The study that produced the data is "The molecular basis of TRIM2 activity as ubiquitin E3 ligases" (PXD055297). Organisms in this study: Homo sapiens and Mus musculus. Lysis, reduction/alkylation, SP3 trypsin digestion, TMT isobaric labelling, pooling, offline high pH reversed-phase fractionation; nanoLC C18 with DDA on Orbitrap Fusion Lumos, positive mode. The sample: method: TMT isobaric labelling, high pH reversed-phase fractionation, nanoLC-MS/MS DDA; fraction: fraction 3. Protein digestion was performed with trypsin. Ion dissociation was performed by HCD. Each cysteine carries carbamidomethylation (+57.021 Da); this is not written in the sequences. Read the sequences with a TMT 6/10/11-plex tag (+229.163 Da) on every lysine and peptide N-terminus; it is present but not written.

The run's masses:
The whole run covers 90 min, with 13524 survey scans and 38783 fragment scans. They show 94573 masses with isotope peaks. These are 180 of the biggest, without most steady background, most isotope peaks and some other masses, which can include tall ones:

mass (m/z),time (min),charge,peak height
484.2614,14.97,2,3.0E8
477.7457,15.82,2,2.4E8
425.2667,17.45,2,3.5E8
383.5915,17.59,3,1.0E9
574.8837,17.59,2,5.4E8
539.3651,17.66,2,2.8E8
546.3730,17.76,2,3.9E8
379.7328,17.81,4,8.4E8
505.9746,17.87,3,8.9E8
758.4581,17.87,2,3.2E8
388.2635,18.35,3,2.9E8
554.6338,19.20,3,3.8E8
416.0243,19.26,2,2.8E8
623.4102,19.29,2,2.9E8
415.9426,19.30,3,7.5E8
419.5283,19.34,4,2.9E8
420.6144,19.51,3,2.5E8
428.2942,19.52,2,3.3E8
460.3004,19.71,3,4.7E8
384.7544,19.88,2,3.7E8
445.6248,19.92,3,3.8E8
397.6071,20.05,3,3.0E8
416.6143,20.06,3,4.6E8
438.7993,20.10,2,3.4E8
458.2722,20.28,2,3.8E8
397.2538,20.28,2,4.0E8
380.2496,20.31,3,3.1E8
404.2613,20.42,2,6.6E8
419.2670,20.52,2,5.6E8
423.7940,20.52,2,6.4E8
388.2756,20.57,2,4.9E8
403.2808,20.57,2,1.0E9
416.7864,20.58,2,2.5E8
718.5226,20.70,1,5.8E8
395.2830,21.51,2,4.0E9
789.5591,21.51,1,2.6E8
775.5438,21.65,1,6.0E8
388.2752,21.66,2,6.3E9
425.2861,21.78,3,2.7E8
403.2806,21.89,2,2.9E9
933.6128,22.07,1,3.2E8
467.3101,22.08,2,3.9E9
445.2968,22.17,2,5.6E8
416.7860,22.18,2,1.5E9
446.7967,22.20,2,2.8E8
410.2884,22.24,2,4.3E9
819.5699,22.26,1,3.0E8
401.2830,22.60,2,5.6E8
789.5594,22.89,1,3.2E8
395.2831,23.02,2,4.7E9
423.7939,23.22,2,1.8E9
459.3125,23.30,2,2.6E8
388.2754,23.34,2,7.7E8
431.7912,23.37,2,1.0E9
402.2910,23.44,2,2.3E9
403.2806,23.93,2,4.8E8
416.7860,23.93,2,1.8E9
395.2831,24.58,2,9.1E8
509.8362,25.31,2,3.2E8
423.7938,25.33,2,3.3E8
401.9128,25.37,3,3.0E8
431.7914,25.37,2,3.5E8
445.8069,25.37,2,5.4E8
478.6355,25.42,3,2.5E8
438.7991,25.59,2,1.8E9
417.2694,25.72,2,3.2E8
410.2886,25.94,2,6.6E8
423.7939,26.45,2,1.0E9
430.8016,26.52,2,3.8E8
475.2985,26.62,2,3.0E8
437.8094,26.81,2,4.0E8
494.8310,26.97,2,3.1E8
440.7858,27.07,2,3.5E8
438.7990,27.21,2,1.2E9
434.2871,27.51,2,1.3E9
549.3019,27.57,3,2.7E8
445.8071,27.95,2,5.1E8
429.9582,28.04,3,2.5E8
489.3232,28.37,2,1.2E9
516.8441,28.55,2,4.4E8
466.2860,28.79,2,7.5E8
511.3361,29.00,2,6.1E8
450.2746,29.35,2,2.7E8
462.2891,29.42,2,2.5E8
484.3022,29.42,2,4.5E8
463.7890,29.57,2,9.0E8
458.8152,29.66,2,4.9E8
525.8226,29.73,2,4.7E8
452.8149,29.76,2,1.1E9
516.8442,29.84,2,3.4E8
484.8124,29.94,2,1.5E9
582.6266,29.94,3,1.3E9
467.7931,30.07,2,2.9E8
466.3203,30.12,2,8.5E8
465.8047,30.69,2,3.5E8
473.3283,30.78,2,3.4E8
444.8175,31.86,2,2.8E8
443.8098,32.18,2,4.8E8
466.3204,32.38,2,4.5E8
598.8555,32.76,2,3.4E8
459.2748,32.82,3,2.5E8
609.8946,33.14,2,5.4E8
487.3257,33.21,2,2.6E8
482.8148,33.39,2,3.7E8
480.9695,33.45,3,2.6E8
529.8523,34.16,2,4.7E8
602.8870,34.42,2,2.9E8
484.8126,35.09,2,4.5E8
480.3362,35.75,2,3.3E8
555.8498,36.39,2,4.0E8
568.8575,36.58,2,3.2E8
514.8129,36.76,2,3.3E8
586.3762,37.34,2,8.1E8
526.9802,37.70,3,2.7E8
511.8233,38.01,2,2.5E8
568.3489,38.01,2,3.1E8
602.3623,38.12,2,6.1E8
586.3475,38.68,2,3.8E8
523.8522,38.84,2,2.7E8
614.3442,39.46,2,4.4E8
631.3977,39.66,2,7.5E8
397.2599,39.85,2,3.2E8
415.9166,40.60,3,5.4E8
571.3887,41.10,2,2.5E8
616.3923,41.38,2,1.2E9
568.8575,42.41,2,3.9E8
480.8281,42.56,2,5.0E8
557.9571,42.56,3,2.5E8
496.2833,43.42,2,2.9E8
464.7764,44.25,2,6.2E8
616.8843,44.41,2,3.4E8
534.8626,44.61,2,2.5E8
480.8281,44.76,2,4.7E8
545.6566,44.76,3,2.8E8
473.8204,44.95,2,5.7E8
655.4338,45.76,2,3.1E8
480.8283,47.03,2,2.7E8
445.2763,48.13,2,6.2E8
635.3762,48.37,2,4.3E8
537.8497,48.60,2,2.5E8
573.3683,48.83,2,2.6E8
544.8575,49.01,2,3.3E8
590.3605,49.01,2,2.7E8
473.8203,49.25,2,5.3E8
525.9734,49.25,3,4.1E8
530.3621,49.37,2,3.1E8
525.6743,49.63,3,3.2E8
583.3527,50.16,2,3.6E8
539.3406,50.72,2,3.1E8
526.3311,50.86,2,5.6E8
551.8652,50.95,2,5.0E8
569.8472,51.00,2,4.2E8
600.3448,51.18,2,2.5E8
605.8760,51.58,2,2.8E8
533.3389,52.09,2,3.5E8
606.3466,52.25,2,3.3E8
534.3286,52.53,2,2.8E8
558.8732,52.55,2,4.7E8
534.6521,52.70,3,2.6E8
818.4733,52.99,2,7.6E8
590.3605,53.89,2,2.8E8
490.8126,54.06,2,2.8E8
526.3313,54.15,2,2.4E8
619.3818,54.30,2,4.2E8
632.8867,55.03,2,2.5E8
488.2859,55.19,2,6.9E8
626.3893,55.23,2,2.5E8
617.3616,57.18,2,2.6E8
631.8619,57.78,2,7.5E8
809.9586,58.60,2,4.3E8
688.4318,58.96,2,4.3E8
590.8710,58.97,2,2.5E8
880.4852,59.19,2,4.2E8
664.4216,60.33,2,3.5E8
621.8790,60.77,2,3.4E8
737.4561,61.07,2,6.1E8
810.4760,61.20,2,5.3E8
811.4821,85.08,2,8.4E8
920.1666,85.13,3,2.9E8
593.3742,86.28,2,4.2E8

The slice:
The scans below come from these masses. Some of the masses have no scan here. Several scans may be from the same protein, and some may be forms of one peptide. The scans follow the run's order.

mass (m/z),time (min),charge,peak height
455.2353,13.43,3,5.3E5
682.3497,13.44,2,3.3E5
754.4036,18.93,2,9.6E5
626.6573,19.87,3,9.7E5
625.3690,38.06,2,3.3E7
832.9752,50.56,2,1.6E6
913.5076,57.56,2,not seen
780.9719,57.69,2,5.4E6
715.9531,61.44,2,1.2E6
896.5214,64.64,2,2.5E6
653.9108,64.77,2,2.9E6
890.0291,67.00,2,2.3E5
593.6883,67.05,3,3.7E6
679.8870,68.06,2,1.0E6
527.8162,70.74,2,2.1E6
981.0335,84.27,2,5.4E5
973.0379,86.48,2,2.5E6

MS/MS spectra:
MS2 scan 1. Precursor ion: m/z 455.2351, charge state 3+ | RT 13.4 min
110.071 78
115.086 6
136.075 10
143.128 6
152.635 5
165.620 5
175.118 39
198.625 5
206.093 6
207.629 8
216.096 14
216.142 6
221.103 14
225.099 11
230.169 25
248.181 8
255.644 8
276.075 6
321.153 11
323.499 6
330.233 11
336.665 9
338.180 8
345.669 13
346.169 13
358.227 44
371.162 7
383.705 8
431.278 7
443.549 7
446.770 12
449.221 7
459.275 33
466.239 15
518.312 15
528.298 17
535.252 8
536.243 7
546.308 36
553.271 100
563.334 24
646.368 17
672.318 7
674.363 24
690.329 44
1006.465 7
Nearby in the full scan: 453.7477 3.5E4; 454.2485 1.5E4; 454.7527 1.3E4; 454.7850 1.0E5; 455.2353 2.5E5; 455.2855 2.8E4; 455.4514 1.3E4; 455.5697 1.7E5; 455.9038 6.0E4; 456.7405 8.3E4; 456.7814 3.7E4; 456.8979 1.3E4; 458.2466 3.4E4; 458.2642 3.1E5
Best match: QTSQHSQYR - 99%
From: Pleckstrin homology domain-containing family O member 1 (Plekho1, Q9JIY0)
Fragment assignments: 110.071 (immonium H) | 136.075 (immonium Y) | 175.118 (y1) | 216.096 (internal SQ) | 225.099 (internal HS) | 230.169 (cleaved tag) | 321.153 (y2-NH3) | 330.233 (a1) | 336.665 (y5-H2O^2) | 338.180 (y2) | 345.669 (y5^2) | 358.227 (b1) | 431.278 (a2) | 459.275 (b2) | 466.239 (y3) | 518.312 (a3) | 528.298 (b3-H2O) | 536.243 (y4-NH3) | 546.308 (b3) | 553.271 (y4) | 646.368 (a4) | 672.318 (y5-H2O) | 674.363 (b4) | 690.329 (y5) | 1006.465 (y8)

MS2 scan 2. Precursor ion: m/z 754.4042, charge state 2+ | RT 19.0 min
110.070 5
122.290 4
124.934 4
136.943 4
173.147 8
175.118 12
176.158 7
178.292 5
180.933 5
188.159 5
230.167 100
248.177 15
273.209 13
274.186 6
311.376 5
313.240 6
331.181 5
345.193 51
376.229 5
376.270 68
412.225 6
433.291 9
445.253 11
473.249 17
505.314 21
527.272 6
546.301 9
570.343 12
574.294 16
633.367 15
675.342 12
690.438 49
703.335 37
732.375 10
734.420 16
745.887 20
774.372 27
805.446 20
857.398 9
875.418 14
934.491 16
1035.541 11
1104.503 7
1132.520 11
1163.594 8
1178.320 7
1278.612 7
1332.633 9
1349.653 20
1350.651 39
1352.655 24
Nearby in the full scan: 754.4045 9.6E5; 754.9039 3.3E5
Best match: DQTEATQEK - 99%
From: Oxysterol-binding protein-related protein 8 (Osbpl8, B9EJ86)
Fragment assignments: 230.167 (cleaved tag) | 345.193 (b1) | 376.270 (y1) | 445.253 (a2) | 473.249 (b2) | 505.314 (y2) | 546.301 (a3) | 574.294 (b3) | 633.367 (y3) | 675.342 (a4) | 703.335 (b4) | 734.420 (y4) | 745.887 (precursor-NH3^2) | 774.372 (b5) | 805.446 (y5) | 875.418 (b6) | 934.491 (y6) | 1035.541 (y7) | 1132.520 (b8) | 1163.594 (y8)

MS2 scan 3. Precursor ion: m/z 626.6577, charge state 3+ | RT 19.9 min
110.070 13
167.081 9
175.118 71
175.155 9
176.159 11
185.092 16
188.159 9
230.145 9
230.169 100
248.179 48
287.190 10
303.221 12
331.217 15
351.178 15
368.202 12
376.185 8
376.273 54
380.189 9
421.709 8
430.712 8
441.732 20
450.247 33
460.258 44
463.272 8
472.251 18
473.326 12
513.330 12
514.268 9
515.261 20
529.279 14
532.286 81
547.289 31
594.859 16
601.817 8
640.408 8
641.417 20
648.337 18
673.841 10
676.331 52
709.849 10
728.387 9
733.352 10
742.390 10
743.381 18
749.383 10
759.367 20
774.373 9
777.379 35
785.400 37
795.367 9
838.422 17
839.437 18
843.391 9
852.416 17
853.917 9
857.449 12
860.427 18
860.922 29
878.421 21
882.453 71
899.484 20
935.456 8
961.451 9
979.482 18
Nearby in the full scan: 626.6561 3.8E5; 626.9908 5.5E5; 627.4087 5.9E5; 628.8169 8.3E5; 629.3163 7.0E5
Best match: TESETTTPGGRPPYR - 99%
From: Signal-induced proliferation-associated 1-like protein 3 (Sipa1l3, G3X9J0)
Fragment assignments: 175.118 (y1) | 230.169 (cleaved tag) | 303.221 (a1) | 331.217 (b1) | 368.202 (internal PGGR) | 441.732 (y8-NH3^2) | 450.247 (y8^2) | 460.258 (b2) | 515.261 (y4-NH3) | 529.279 (b3-H2O) | 532.286 (y4) | 547.289 (b3) | 601.817 (y11^2) | 648.337 (a4) | 673.841 (b11^2) | 676.331 (b4) | 709.849 (y13^2) | 728.387 (y6-NH3) | 749.383 (a5) | 759.367 (b5-H2O) | 774.373 (y14^2) | 777.379 (b5) | 785.400 (y7-NH3) | 852.416 (b14^2) | 860.427 (b6-H2O) | 878.421 (b6) | 882.453 (y8-NH3) | 899.484 (y8) | 961.451 (b7-H2O) | 979.482 (b7)

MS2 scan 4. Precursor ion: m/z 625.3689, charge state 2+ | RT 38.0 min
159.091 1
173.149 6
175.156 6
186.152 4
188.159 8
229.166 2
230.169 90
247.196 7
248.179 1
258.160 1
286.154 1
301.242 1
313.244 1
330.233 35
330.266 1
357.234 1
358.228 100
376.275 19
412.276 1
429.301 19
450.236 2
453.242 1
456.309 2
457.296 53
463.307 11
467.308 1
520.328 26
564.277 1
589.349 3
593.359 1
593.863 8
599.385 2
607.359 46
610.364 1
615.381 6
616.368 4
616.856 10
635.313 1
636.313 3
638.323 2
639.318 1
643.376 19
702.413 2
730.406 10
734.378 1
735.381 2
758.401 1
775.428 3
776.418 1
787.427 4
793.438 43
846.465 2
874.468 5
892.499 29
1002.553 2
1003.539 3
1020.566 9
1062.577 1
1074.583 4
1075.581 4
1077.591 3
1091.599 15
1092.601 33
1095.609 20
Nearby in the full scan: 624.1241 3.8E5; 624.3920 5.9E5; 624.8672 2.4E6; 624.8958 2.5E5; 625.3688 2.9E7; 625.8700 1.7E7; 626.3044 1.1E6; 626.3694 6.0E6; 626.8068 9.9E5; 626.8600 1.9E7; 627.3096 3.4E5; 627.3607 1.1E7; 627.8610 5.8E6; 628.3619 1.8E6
Best match: QVWSGSK - 99%
From: Protein OS-9 (Os9, Q8K2C7)
Fragment assignments: 159.091 (immonium W) | 230.169 (cleaved tag) | 258.160 (internal VW-CO) | 286.154 (internal VW) | 330.233 (a1) | 358.228 (b1) | 376.275 (y1) | 429.301 (a2) | 457.296 (b2) | 463.307 (y2) | 520.328 (y3) | 589.349 (y4-H2O) | 607.359 (y4) | 615.381 (a3) | 616.368 (precursor-H2O^2) | 616.856 (precursor-NH3^2) | 643.376 (b3) | 702.413 (a4) | 730.406 (b4) | 775.428 (y5-H2O) | 776.418 (y5-NH3) | 787.427 (b5) | 793.438 (y5) | 846.465 (a6) | 874.468 (b6) | 892.499 (y6)

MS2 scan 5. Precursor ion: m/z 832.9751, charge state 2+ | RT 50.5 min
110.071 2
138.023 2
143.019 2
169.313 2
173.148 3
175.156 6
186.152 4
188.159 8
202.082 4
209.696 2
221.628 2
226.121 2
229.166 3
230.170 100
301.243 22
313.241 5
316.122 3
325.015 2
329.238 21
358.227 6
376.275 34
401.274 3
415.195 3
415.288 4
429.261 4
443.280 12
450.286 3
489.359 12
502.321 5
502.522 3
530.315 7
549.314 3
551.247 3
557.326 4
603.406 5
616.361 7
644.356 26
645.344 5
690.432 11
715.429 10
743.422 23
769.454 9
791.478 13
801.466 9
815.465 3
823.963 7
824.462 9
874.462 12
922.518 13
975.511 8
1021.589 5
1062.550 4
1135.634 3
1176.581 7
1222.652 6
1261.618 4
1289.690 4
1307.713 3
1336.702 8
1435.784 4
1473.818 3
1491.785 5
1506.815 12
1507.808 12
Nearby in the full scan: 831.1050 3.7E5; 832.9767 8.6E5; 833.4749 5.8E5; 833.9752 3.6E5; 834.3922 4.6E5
Best match: VNSNVMTSNLK - 99%
From: Leucine-rich repeat neuronal protein 1 (Lrrn1, Q61809)
Fragment assignments: 202.082 (internal NS) | 230.170 (cleaved tag) | 301.243 (a1) | 316.122 (internal NSN) | 329.238 (b1) | 376.275 (y1) | 415.195 (internal NSNV) | 415.288 (a2) | 443.280 (b2) | 489.359 (y2) | 502.321 (a3) | 530.315 (b3) | 603.406 (y3) | 616.361 (a4) | 644.356 (b4) | 690.432 (y4) | 715.429 (a5) | 743.422 (b5) | 791.478 (y5) | 823.963 (precursor-H2O^2) | 824.462 (precursor-NH3^2) | 874.462 (b6) | 922.518 (y6) | 975.511 (b7) | 1021.589 (y7) | 1062.550 (b8) | 1135.634 (y8) | 1176.581 (b9) | 1222.652 (y9) | 1336.702 (y10)

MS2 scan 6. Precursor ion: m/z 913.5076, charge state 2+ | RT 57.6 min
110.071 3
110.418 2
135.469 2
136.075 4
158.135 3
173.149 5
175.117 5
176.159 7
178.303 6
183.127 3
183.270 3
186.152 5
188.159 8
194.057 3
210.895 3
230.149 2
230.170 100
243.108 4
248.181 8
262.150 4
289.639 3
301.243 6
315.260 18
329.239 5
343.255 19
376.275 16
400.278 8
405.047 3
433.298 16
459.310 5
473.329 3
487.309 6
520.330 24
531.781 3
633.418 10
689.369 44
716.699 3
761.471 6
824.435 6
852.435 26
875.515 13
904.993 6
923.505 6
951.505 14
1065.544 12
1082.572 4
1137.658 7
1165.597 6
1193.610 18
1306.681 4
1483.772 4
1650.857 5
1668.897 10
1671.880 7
Best match: LGSSDYVNQISGK - 99%
From: Oxysterol-binding protein-related protein 8 (Osbpl8, B9EJ86)
Fragment assignments: 136.075 (immonium Y) | 230.170 (cleaved tag) | 243.108 (internal NQ) | 315.260 (a1) | 343.255 (b1) | 376.275 (y1) | 400.278 (b2) | 433.298 (y2) | 459.310 (a3) | 487.309 (b3) | 520.330 (y3) | 633.418 (y4) | 689.369 (b5) | 761.471 (y5) | 824.435 (a6) | 852.435 (b6) | 875.515 (y6) | 904.993 (precursor-NH3^2) | 923.505 (a7) | 951.505 (b7) | 1065.544 (b8) | 1137.658 (y8) | 1193.610 (b9) | 1306.681 (b10) | 1483.772 (y12)

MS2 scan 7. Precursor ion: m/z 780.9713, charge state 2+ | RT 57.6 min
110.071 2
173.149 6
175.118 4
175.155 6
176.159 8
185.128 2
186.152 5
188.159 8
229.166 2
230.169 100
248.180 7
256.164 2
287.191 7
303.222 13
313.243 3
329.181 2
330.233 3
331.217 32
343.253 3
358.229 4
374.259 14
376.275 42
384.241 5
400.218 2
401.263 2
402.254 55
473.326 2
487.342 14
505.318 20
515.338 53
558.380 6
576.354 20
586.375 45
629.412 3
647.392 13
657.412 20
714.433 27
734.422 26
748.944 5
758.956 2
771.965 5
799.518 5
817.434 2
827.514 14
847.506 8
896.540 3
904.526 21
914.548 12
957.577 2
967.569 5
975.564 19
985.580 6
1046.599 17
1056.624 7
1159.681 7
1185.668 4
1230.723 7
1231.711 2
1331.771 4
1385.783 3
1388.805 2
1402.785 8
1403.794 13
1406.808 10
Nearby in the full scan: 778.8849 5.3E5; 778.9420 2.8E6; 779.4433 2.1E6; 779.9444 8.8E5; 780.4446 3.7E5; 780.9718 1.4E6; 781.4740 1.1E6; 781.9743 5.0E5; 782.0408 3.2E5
Best match: TALAAGLSAAEK - 99%
From: Coiled-coil domain-containing protein 93 (Ccdc93, Q7TQK5)
Fragment assignments: 185.128 (internal AL) | 230.169 (cleaved tag) | 256.164 (internal ALA) | 303.222 (a1) | 329.181 (internal AGLS) | 331.217 (b1) | 374.259 (a2) | 376.275 (y1) | 384.241 (b2-H2O) | 402.254 (b2) | 487.342 (a3) | 505.318 (y2) | 515.338 (b3) | 558.380 (a4) | 576.354 (y3) | 586.375 (b4) | 629.412 (a5) | 647.392 (y4) | 657.412 (b5) | 714.433 (b6) | 734.422 (y5) | 771.965 (precursor-H2O^2) | 799.518 (a7) | 827.514 (b7) | 847.506 (y6) | 896.540 (b8-H2O) | 904.526 (y7) | 914.548 (b8) | 967.569 (b9-H2O) | 975.564 (y8) | 985.580 (b9) | 1046.599 (y9) | 1056.624 (b10) | 1159.681 (y10) | 1185.668 (b11) | 1230.723 (y11)

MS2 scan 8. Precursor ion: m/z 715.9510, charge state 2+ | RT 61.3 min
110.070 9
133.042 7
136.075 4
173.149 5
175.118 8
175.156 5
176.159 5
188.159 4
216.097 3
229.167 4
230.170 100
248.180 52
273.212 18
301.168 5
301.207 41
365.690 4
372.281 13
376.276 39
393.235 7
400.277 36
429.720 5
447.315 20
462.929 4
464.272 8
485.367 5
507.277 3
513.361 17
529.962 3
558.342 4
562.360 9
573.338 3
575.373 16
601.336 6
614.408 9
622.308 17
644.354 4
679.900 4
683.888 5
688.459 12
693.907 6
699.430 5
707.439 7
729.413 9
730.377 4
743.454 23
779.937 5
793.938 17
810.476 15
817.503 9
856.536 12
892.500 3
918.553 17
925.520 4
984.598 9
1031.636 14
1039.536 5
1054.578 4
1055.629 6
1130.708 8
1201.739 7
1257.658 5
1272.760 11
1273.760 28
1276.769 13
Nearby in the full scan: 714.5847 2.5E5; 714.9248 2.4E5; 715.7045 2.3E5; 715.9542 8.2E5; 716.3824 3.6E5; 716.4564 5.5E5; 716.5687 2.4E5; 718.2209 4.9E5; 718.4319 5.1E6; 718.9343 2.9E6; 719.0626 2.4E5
Best match: AVLTELQAK - 99%
From: Activating transcription factor 7-interacting protein 1 (Atf7ip, Q7TT18)
Fragment assignments: 230.170 (cleaved tag) | 273.212 (a1) | 301.207 (b1) | 372.281 (a2) | 376.276 (y1) | 400.277 (b2) | 447.315 (y2) | 485.367 (a3) | 513.361 (b3) | 558.342 (y3-NH3) | 575.373 (y3) | 614.408 (b4) | 688.459 (y4) | 707.439 (precursor-NH3^2) | 743.454 (b5) | 817.503 (y5) | 856.536 (b6) | 918.553 (y6) | 984.598 (b7) | 1031.636 (y7) | 1055.629 (b8) | 1130.708 (y8)

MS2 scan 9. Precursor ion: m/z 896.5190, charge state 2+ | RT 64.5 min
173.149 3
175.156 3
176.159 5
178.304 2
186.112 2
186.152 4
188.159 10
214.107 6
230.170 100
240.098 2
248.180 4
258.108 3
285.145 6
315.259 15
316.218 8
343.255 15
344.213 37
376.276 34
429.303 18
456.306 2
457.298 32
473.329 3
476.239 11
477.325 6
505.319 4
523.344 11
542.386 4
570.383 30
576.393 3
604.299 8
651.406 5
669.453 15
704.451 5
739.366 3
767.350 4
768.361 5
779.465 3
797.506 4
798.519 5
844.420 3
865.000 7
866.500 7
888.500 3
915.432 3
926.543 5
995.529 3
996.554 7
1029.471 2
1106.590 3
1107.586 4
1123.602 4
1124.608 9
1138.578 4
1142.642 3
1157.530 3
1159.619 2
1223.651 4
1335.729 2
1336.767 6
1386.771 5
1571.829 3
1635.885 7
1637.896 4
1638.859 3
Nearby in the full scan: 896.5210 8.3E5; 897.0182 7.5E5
Best match: NILVQESQQFK - 99%
From: Microtubule cross-linking factor 2 (Mtcl2, E1U8D0)
Fragment assignments: 230.170 (cleaved tag) | 240.098 (internal QE-H2O) | 258.108 (internal QE) | 316.218 (a1) | 344.213 (b1) | 376.276 (y1) | 429.303 (a2) | 457.298 (b2) | 523.344 (y2) | 542.386 (a3) | 570.383 (b3) | 651.406 (y3) | 669.453 (b4) | 779.465 (y4) | 797.506 (b5) | 866.500 (y5) | 926.543 (b6) | 995.529 (y6) | 996.554 (b7-NH3) | 1123.602 (y7) | 1124.608 (b8-NH3) | 1335.729 (y9)

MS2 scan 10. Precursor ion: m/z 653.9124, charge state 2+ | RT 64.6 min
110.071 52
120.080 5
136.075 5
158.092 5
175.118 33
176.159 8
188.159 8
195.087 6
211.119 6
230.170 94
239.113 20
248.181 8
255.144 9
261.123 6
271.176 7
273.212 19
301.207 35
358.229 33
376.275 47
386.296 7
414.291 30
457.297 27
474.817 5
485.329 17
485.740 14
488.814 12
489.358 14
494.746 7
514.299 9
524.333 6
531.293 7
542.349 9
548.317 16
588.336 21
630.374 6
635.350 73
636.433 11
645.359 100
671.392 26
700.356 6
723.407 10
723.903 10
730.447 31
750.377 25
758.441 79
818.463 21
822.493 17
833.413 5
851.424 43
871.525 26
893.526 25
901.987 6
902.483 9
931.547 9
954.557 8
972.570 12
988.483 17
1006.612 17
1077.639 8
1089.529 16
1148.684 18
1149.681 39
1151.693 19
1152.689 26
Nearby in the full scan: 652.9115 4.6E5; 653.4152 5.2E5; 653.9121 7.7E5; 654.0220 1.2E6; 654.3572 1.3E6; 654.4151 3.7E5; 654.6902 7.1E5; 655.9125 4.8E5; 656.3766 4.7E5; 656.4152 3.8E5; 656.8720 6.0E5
Best match: ALAGEFIK - 99%
From: Endoplasmic reticulum resident protein 29 (Erp29, P57759)
Fragment assignments: 120.080 (immonium F) | 230.170 (cleaved tag) | 273.212 (a1) | 301.207 (b1) | 376.275 (y1) | 386.296 (a2) | 414.291 (b2) | 485.329 (b3) | 489.358 (y2) | 542.349 (b4) | 636.433 (y3) | 671.392 (b5) | 818.463 (b6) | 822.493 (y5) | 893.526 (y6) | 931.547 (b7) | 1006.612 (y7)

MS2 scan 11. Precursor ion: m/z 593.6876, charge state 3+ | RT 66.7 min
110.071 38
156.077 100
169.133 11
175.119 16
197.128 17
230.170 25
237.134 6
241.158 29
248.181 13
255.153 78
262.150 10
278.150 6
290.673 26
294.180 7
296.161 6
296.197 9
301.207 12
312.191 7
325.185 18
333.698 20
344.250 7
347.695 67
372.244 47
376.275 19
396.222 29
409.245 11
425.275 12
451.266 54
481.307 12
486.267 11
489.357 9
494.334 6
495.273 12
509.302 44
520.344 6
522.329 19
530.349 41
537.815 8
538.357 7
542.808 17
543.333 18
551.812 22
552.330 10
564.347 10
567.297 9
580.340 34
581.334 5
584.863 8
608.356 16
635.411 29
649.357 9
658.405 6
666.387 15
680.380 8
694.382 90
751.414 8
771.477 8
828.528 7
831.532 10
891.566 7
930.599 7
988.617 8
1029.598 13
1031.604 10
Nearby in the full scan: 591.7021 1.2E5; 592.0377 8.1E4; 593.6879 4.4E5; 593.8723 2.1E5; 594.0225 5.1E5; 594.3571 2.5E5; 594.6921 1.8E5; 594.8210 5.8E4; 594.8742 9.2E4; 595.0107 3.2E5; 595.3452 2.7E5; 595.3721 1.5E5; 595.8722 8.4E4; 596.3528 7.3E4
Best match: AAHANPPTLLLPVVH - 99%
From: Mannosyl-oligosaccharide glucosidase (Mogs, Q80UM7)
Fragment assignments: 110.071 (immonium H) | 156.077 (y1) | 169.133 (internal PV-CO) | 197.128 (internal PV) | 230.170 (cleaved tag) | 237.134 (y2-H2O) | 255.153 (b3^2) | 278.150 (internal PPT-H2O) | 290.673 (b4^2) | 294.180 (internal PTL-H2O) | 296.161 (internal PPT) | 296.197 (internal PVV) | 301.207 (b1) | 312.191 (internal PTL) | 344.250 (a2) | 347.695 (b5^2) | 372.244 (b2) | 396.222 (b6^2) | 409.245 (internal PPTL) | 425.275 (internal PTLL) | 451.266 (y4) | 481.307 (a3) | 486.267 (b8-H2O^2) | 495.273 (b8^2) | 509.302 (b3) | 522.329 (internal PPTLL) | 538.357 (internal PTLLL) | 542.808 (b9-H2O^2) | 551.812 (b9^2) | 564.347 (y5) | 580.340 (b4) | 608.356 (b10^2) | 635.411 (internal PPTLLL) | 666.387 (a5) | 694.382 (b5) | 891.566 (y8) | 988.617 (y9)

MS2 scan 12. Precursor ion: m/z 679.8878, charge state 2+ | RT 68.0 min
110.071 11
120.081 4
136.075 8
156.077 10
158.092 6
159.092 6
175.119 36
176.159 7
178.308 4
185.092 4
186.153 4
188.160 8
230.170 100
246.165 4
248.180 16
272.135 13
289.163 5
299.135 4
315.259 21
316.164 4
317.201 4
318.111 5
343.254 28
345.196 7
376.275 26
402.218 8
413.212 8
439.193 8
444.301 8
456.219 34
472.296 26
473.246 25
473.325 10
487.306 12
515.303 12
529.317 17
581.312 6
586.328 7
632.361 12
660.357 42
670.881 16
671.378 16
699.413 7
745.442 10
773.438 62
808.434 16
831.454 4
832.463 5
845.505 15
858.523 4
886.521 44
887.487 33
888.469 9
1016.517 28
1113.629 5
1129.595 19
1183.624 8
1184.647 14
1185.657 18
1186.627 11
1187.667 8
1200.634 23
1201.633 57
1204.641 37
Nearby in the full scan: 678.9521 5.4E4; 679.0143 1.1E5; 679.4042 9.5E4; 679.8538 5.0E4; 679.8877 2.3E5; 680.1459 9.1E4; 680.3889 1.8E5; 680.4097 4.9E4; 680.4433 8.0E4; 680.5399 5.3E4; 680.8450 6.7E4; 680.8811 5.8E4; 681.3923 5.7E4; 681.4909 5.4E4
Best match: LEGMLLPSNR - 99%
From: Protein OS-9 (Os9, Q8K2C7)
Fragment assignments: 158.092 (y1-NH3) | 175.119 (y1) | 185.092 (internal PS) | 230.170 (cleaved tag) | 272.135 (y2-NH3) | 289.163 (y2) | 299.135 (internal PSN) | 315.259 (a1) | 318.111 (internal EGM) | 343.254 (b1) | 444.301 (a2) | 456.219 (y4-NH3) | 472.296 (b2) | 473.246 (y4) | 529.317 (b3) | 586.328 (y5) | 632.361 (a4) | 660.357 (b4) | 670.881 (precursor-H2O^2) | 671.378 (precursor-NH3^2) | 699.413 (y6) | 745.442 (a5) | 773.438 (b5) | 886.521 (b6) | 1016.517 (y9) | 1184.647 (b9) | 1185.657 (b9 isotope)

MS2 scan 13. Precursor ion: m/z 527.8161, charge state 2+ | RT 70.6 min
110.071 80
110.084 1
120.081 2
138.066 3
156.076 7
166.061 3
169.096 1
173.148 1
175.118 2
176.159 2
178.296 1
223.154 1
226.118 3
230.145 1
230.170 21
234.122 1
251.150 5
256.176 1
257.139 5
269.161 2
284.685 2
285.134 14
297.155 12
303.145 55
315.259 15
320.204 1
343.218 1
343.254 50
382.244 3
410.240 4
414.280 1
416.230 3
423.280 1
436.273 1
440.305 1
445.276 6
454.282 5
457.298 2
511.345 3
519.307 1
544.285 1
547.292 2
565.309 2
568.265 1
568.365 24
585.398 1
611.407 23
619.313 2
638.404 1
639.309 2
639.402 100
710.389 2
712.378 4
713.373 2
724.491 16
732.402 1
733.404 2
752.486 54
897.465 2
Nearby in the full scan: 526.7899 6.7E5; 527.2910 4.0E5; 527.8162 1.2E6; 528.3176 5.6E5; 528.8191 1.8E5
Best match: LPAGAIHF - 99%
From: Protein OS-9 (Os9, Q8K2C7)
Fragment assignments: 110.071 (immonium H) | 120.081 (immonium F) | 169.096 (internal PA) | 223.154 (internal IH-CO) | 226.118 (internal PAG) | 230.170 (cleaved tag) | 251.150 (internal IH) | 285.134 (y2-H2O) | 297.155 (internal PAGA) | 303.145 (y2) | 315.259 (a1) | 343.254 (b1) | 410.240 (internal PAGAI) | 416.230 (y3) | 436.273 (b7-H2O^2) | 440.305 (b2) | 445.276 (b7^2) | 511.345 (b3) | 519.307 (precursor-NH3^2) | 544.285 (y5) | 568.365 (b4) | 611.407 (a5) | 639.402 (b5) | 712.378 (y7) | 724.491 (a6) | 752.486 (b6)

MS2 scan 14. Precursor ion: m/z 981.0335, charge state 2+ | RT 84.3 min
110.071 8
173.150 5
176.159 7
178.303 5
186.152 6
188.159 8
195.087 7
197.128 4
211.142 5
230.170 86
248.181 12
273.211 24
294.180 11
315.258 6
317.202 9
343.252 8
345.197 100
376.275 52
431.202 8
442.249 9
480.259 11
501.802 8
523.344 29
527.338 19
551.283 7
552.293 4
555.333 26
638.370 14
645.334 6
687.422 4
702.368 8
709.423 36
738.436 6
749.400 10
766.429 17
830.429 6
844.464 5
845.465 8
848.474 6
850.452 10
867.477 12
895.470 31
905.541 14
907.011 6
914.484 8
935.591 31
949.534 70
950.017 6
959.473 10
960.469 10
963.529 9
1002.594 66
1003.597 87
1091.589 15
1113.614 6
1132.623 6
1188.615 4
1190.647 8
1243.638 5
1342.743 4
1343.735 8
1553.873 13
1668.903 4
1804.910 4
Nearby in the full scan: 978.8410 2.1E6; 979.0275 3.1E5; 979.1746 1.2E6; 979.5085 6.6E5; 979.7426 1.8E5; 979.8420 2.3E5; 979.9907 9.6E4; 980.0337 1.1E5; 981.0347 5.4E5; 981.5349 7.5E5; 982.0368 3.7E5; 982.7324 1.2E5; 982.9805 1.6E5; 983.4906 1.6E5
Best match: DPLM[Oxidation]QEPPVWFK - 99%
From: Sigma intracellular receptor 2 (Tmem97, Q8VD00)
Fragment assignments: 230.170 (cleaved tag) | 294.180 (internal PPV) | 317.202 (a1) | 345.197 (b1) | 376.275 (y1) | 442.249 (b2) | 480.259 (internal PPVW) | 501.802 (y6^2) | 523.344 (y2) | 527.338 (a3) | 555.333 (b3) | 638.370 (b4-CH4SO) | 702.368 (b4) | 709.423 (y3) | 766.429 (b5-CH4SO) | 830.429 (b5) | 895.470 (b6-CH4SO) | 905.541 (y5) | 959.473 (b6) | 960.469 (b6 isotope) | 1002.594 (y6) | 1342.743 (y9-CH4SO)

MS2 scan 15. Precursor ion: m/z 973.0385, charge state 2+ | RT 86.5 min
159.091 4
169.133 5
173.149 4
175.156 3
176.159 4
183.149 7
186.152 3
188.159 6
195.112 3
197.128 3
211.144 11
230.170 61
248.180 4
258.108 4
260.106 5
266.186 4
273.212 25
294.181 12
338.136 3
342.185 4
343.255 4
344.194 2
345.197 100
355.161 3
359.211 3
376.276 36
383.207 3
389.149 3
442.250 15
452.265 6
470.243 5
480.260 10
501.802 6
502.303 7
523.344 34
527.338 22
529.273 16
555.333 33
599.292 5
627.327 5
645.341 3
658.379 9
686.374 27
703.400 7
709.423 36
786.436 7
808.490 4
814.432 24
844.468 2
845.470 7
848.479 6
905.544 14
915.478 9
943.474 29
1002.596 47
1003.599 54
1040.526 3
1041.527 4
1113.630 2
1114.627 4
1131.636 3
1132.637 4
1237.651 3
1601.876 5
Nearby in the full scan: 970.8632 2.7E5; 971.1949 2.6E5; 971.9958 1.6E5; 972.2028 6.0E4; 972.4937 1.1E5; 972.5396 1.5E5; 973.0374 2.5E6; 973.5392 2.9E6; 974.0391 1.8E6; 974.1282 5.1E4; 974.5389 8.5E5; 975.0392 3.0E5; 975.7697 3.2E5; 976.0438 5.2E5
Relative to scan 14, this peptide measures about 15.99 Da lighter. Recurring here: that scan's b2, b3, y1, y2, y3, y5, y6 and y6^2. Moved by the same mass: that scan's b4 to 686.374, b5 to 814.432, b6 to 943.474.
Best match: DPLMQEPPVWFK - 99%
From: Sigma intracellular receptor 2 (Tmem97, Q8VD00)
Fragment assignments: 159.091 (immonium W) | 169.133 (internal PV-CO) | 183.149 (internal PL-CO) | 195.112 (internal PP) | 197.128 (internal PV) | 211.144 (internal PL) | 230.170 (cleaved tag) | 258.108 (internal QE) | 260.106 (internal MQ) | 294.181 (internal PPV) | 342.185 (internal PLM) | 345.197 (b1) | 355.161 (internal QEP) | 376.276 (y1) | 383.207 (internal PVW) | 389.149 (internal MQE) | 442.250 (b2) | 470.243 (internal PLMQ) | 480.260 (internal PPVW) | 501.802 (y6^2) | 502.303 (y6^2 isotope) | 523.344 (y2) | 527.338 (a3) | 555.333 (b3) | 627.327 (internal PPVWF) | 658.379 (a4) | 686.374 (b4) | 709.423 (y3) | 786.436 (a5) | 808.490 (y4) | 814.432 (b5) | 905.544 (y5) | 915.478 (a6) | 943.474 (b6) | 1002.596 (y6) | 1003.599 (y6 isotope) | 1040.526 (b7) | 1041.527 (b7 isotope) | 1113.630 (y7-H2O) | 1131.636 (y7)

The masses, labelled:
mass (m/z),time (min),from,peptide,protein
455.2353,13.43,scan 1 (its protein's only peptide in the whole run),QTSQHSQYR,Plekho1 (rests on one peptide)
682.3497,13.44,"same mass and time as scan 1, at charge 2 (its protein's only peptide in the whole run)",QTSQHSQYR,Plekho1 (rests on one peptide)
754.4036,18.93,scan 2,DQTEATQEK,Osbpl8
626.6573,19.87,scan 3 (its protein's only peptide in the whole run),TESETTTPGGRPPYR,Sipa1l3 (rests on one peptide)
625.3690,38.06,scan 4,QVWSGSK,Os9
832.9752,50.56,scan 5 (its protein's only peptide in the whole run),VNSNVMTSNLK,Lrrn1 (rests on one peptide)
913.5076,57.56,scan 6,LGSSDYVNQISGK,Osbpl8
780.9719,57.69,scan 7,TALAAGLSAAEK,Ccdc93
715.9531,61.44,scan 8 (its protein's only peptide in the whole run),AVLTELQAK,Atf7ip (rests on one peptide)
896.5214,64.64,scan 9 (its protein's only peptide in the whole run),NILVQESQQFK,Mtcl2 (rests on one peptide)
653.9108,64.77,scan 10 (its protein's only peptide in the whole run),ALAGEFIK,Erp29 (rests on one peptide)
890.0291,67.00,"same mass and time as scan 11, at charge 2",AAHANPPTLLLPVVH,Mogs
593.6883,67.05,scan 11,AAHANPPTLLLPVVH,Mogs
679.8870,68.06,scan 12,LEGMLLPSNR,Os9
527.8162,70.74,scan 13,LPAGAIHF,Os9
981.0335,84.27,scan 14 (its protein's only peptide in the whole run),DPLM[Oxidation]QEPPVWFK,Tmem97 (rests on one peptide)
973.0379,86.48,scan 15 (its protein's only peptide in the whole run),DPLMQEPPVWFK,Tmem97 (rests on one peptide)

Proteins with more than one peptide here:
- Scans 2 and 6: 2 peptides of Oxysterol-binding protein-related protein 8 (Osbpl8, B9EJ86). These scans cover residues 612-624 and 698-706 of its 889 residues.
- Scans 4, 12 and 13: 3 peptides of Protein OS-9 (Os9, Q8K2C7). These scans cover residues 75-82, 282-288 and 445-454 of its 672 residues.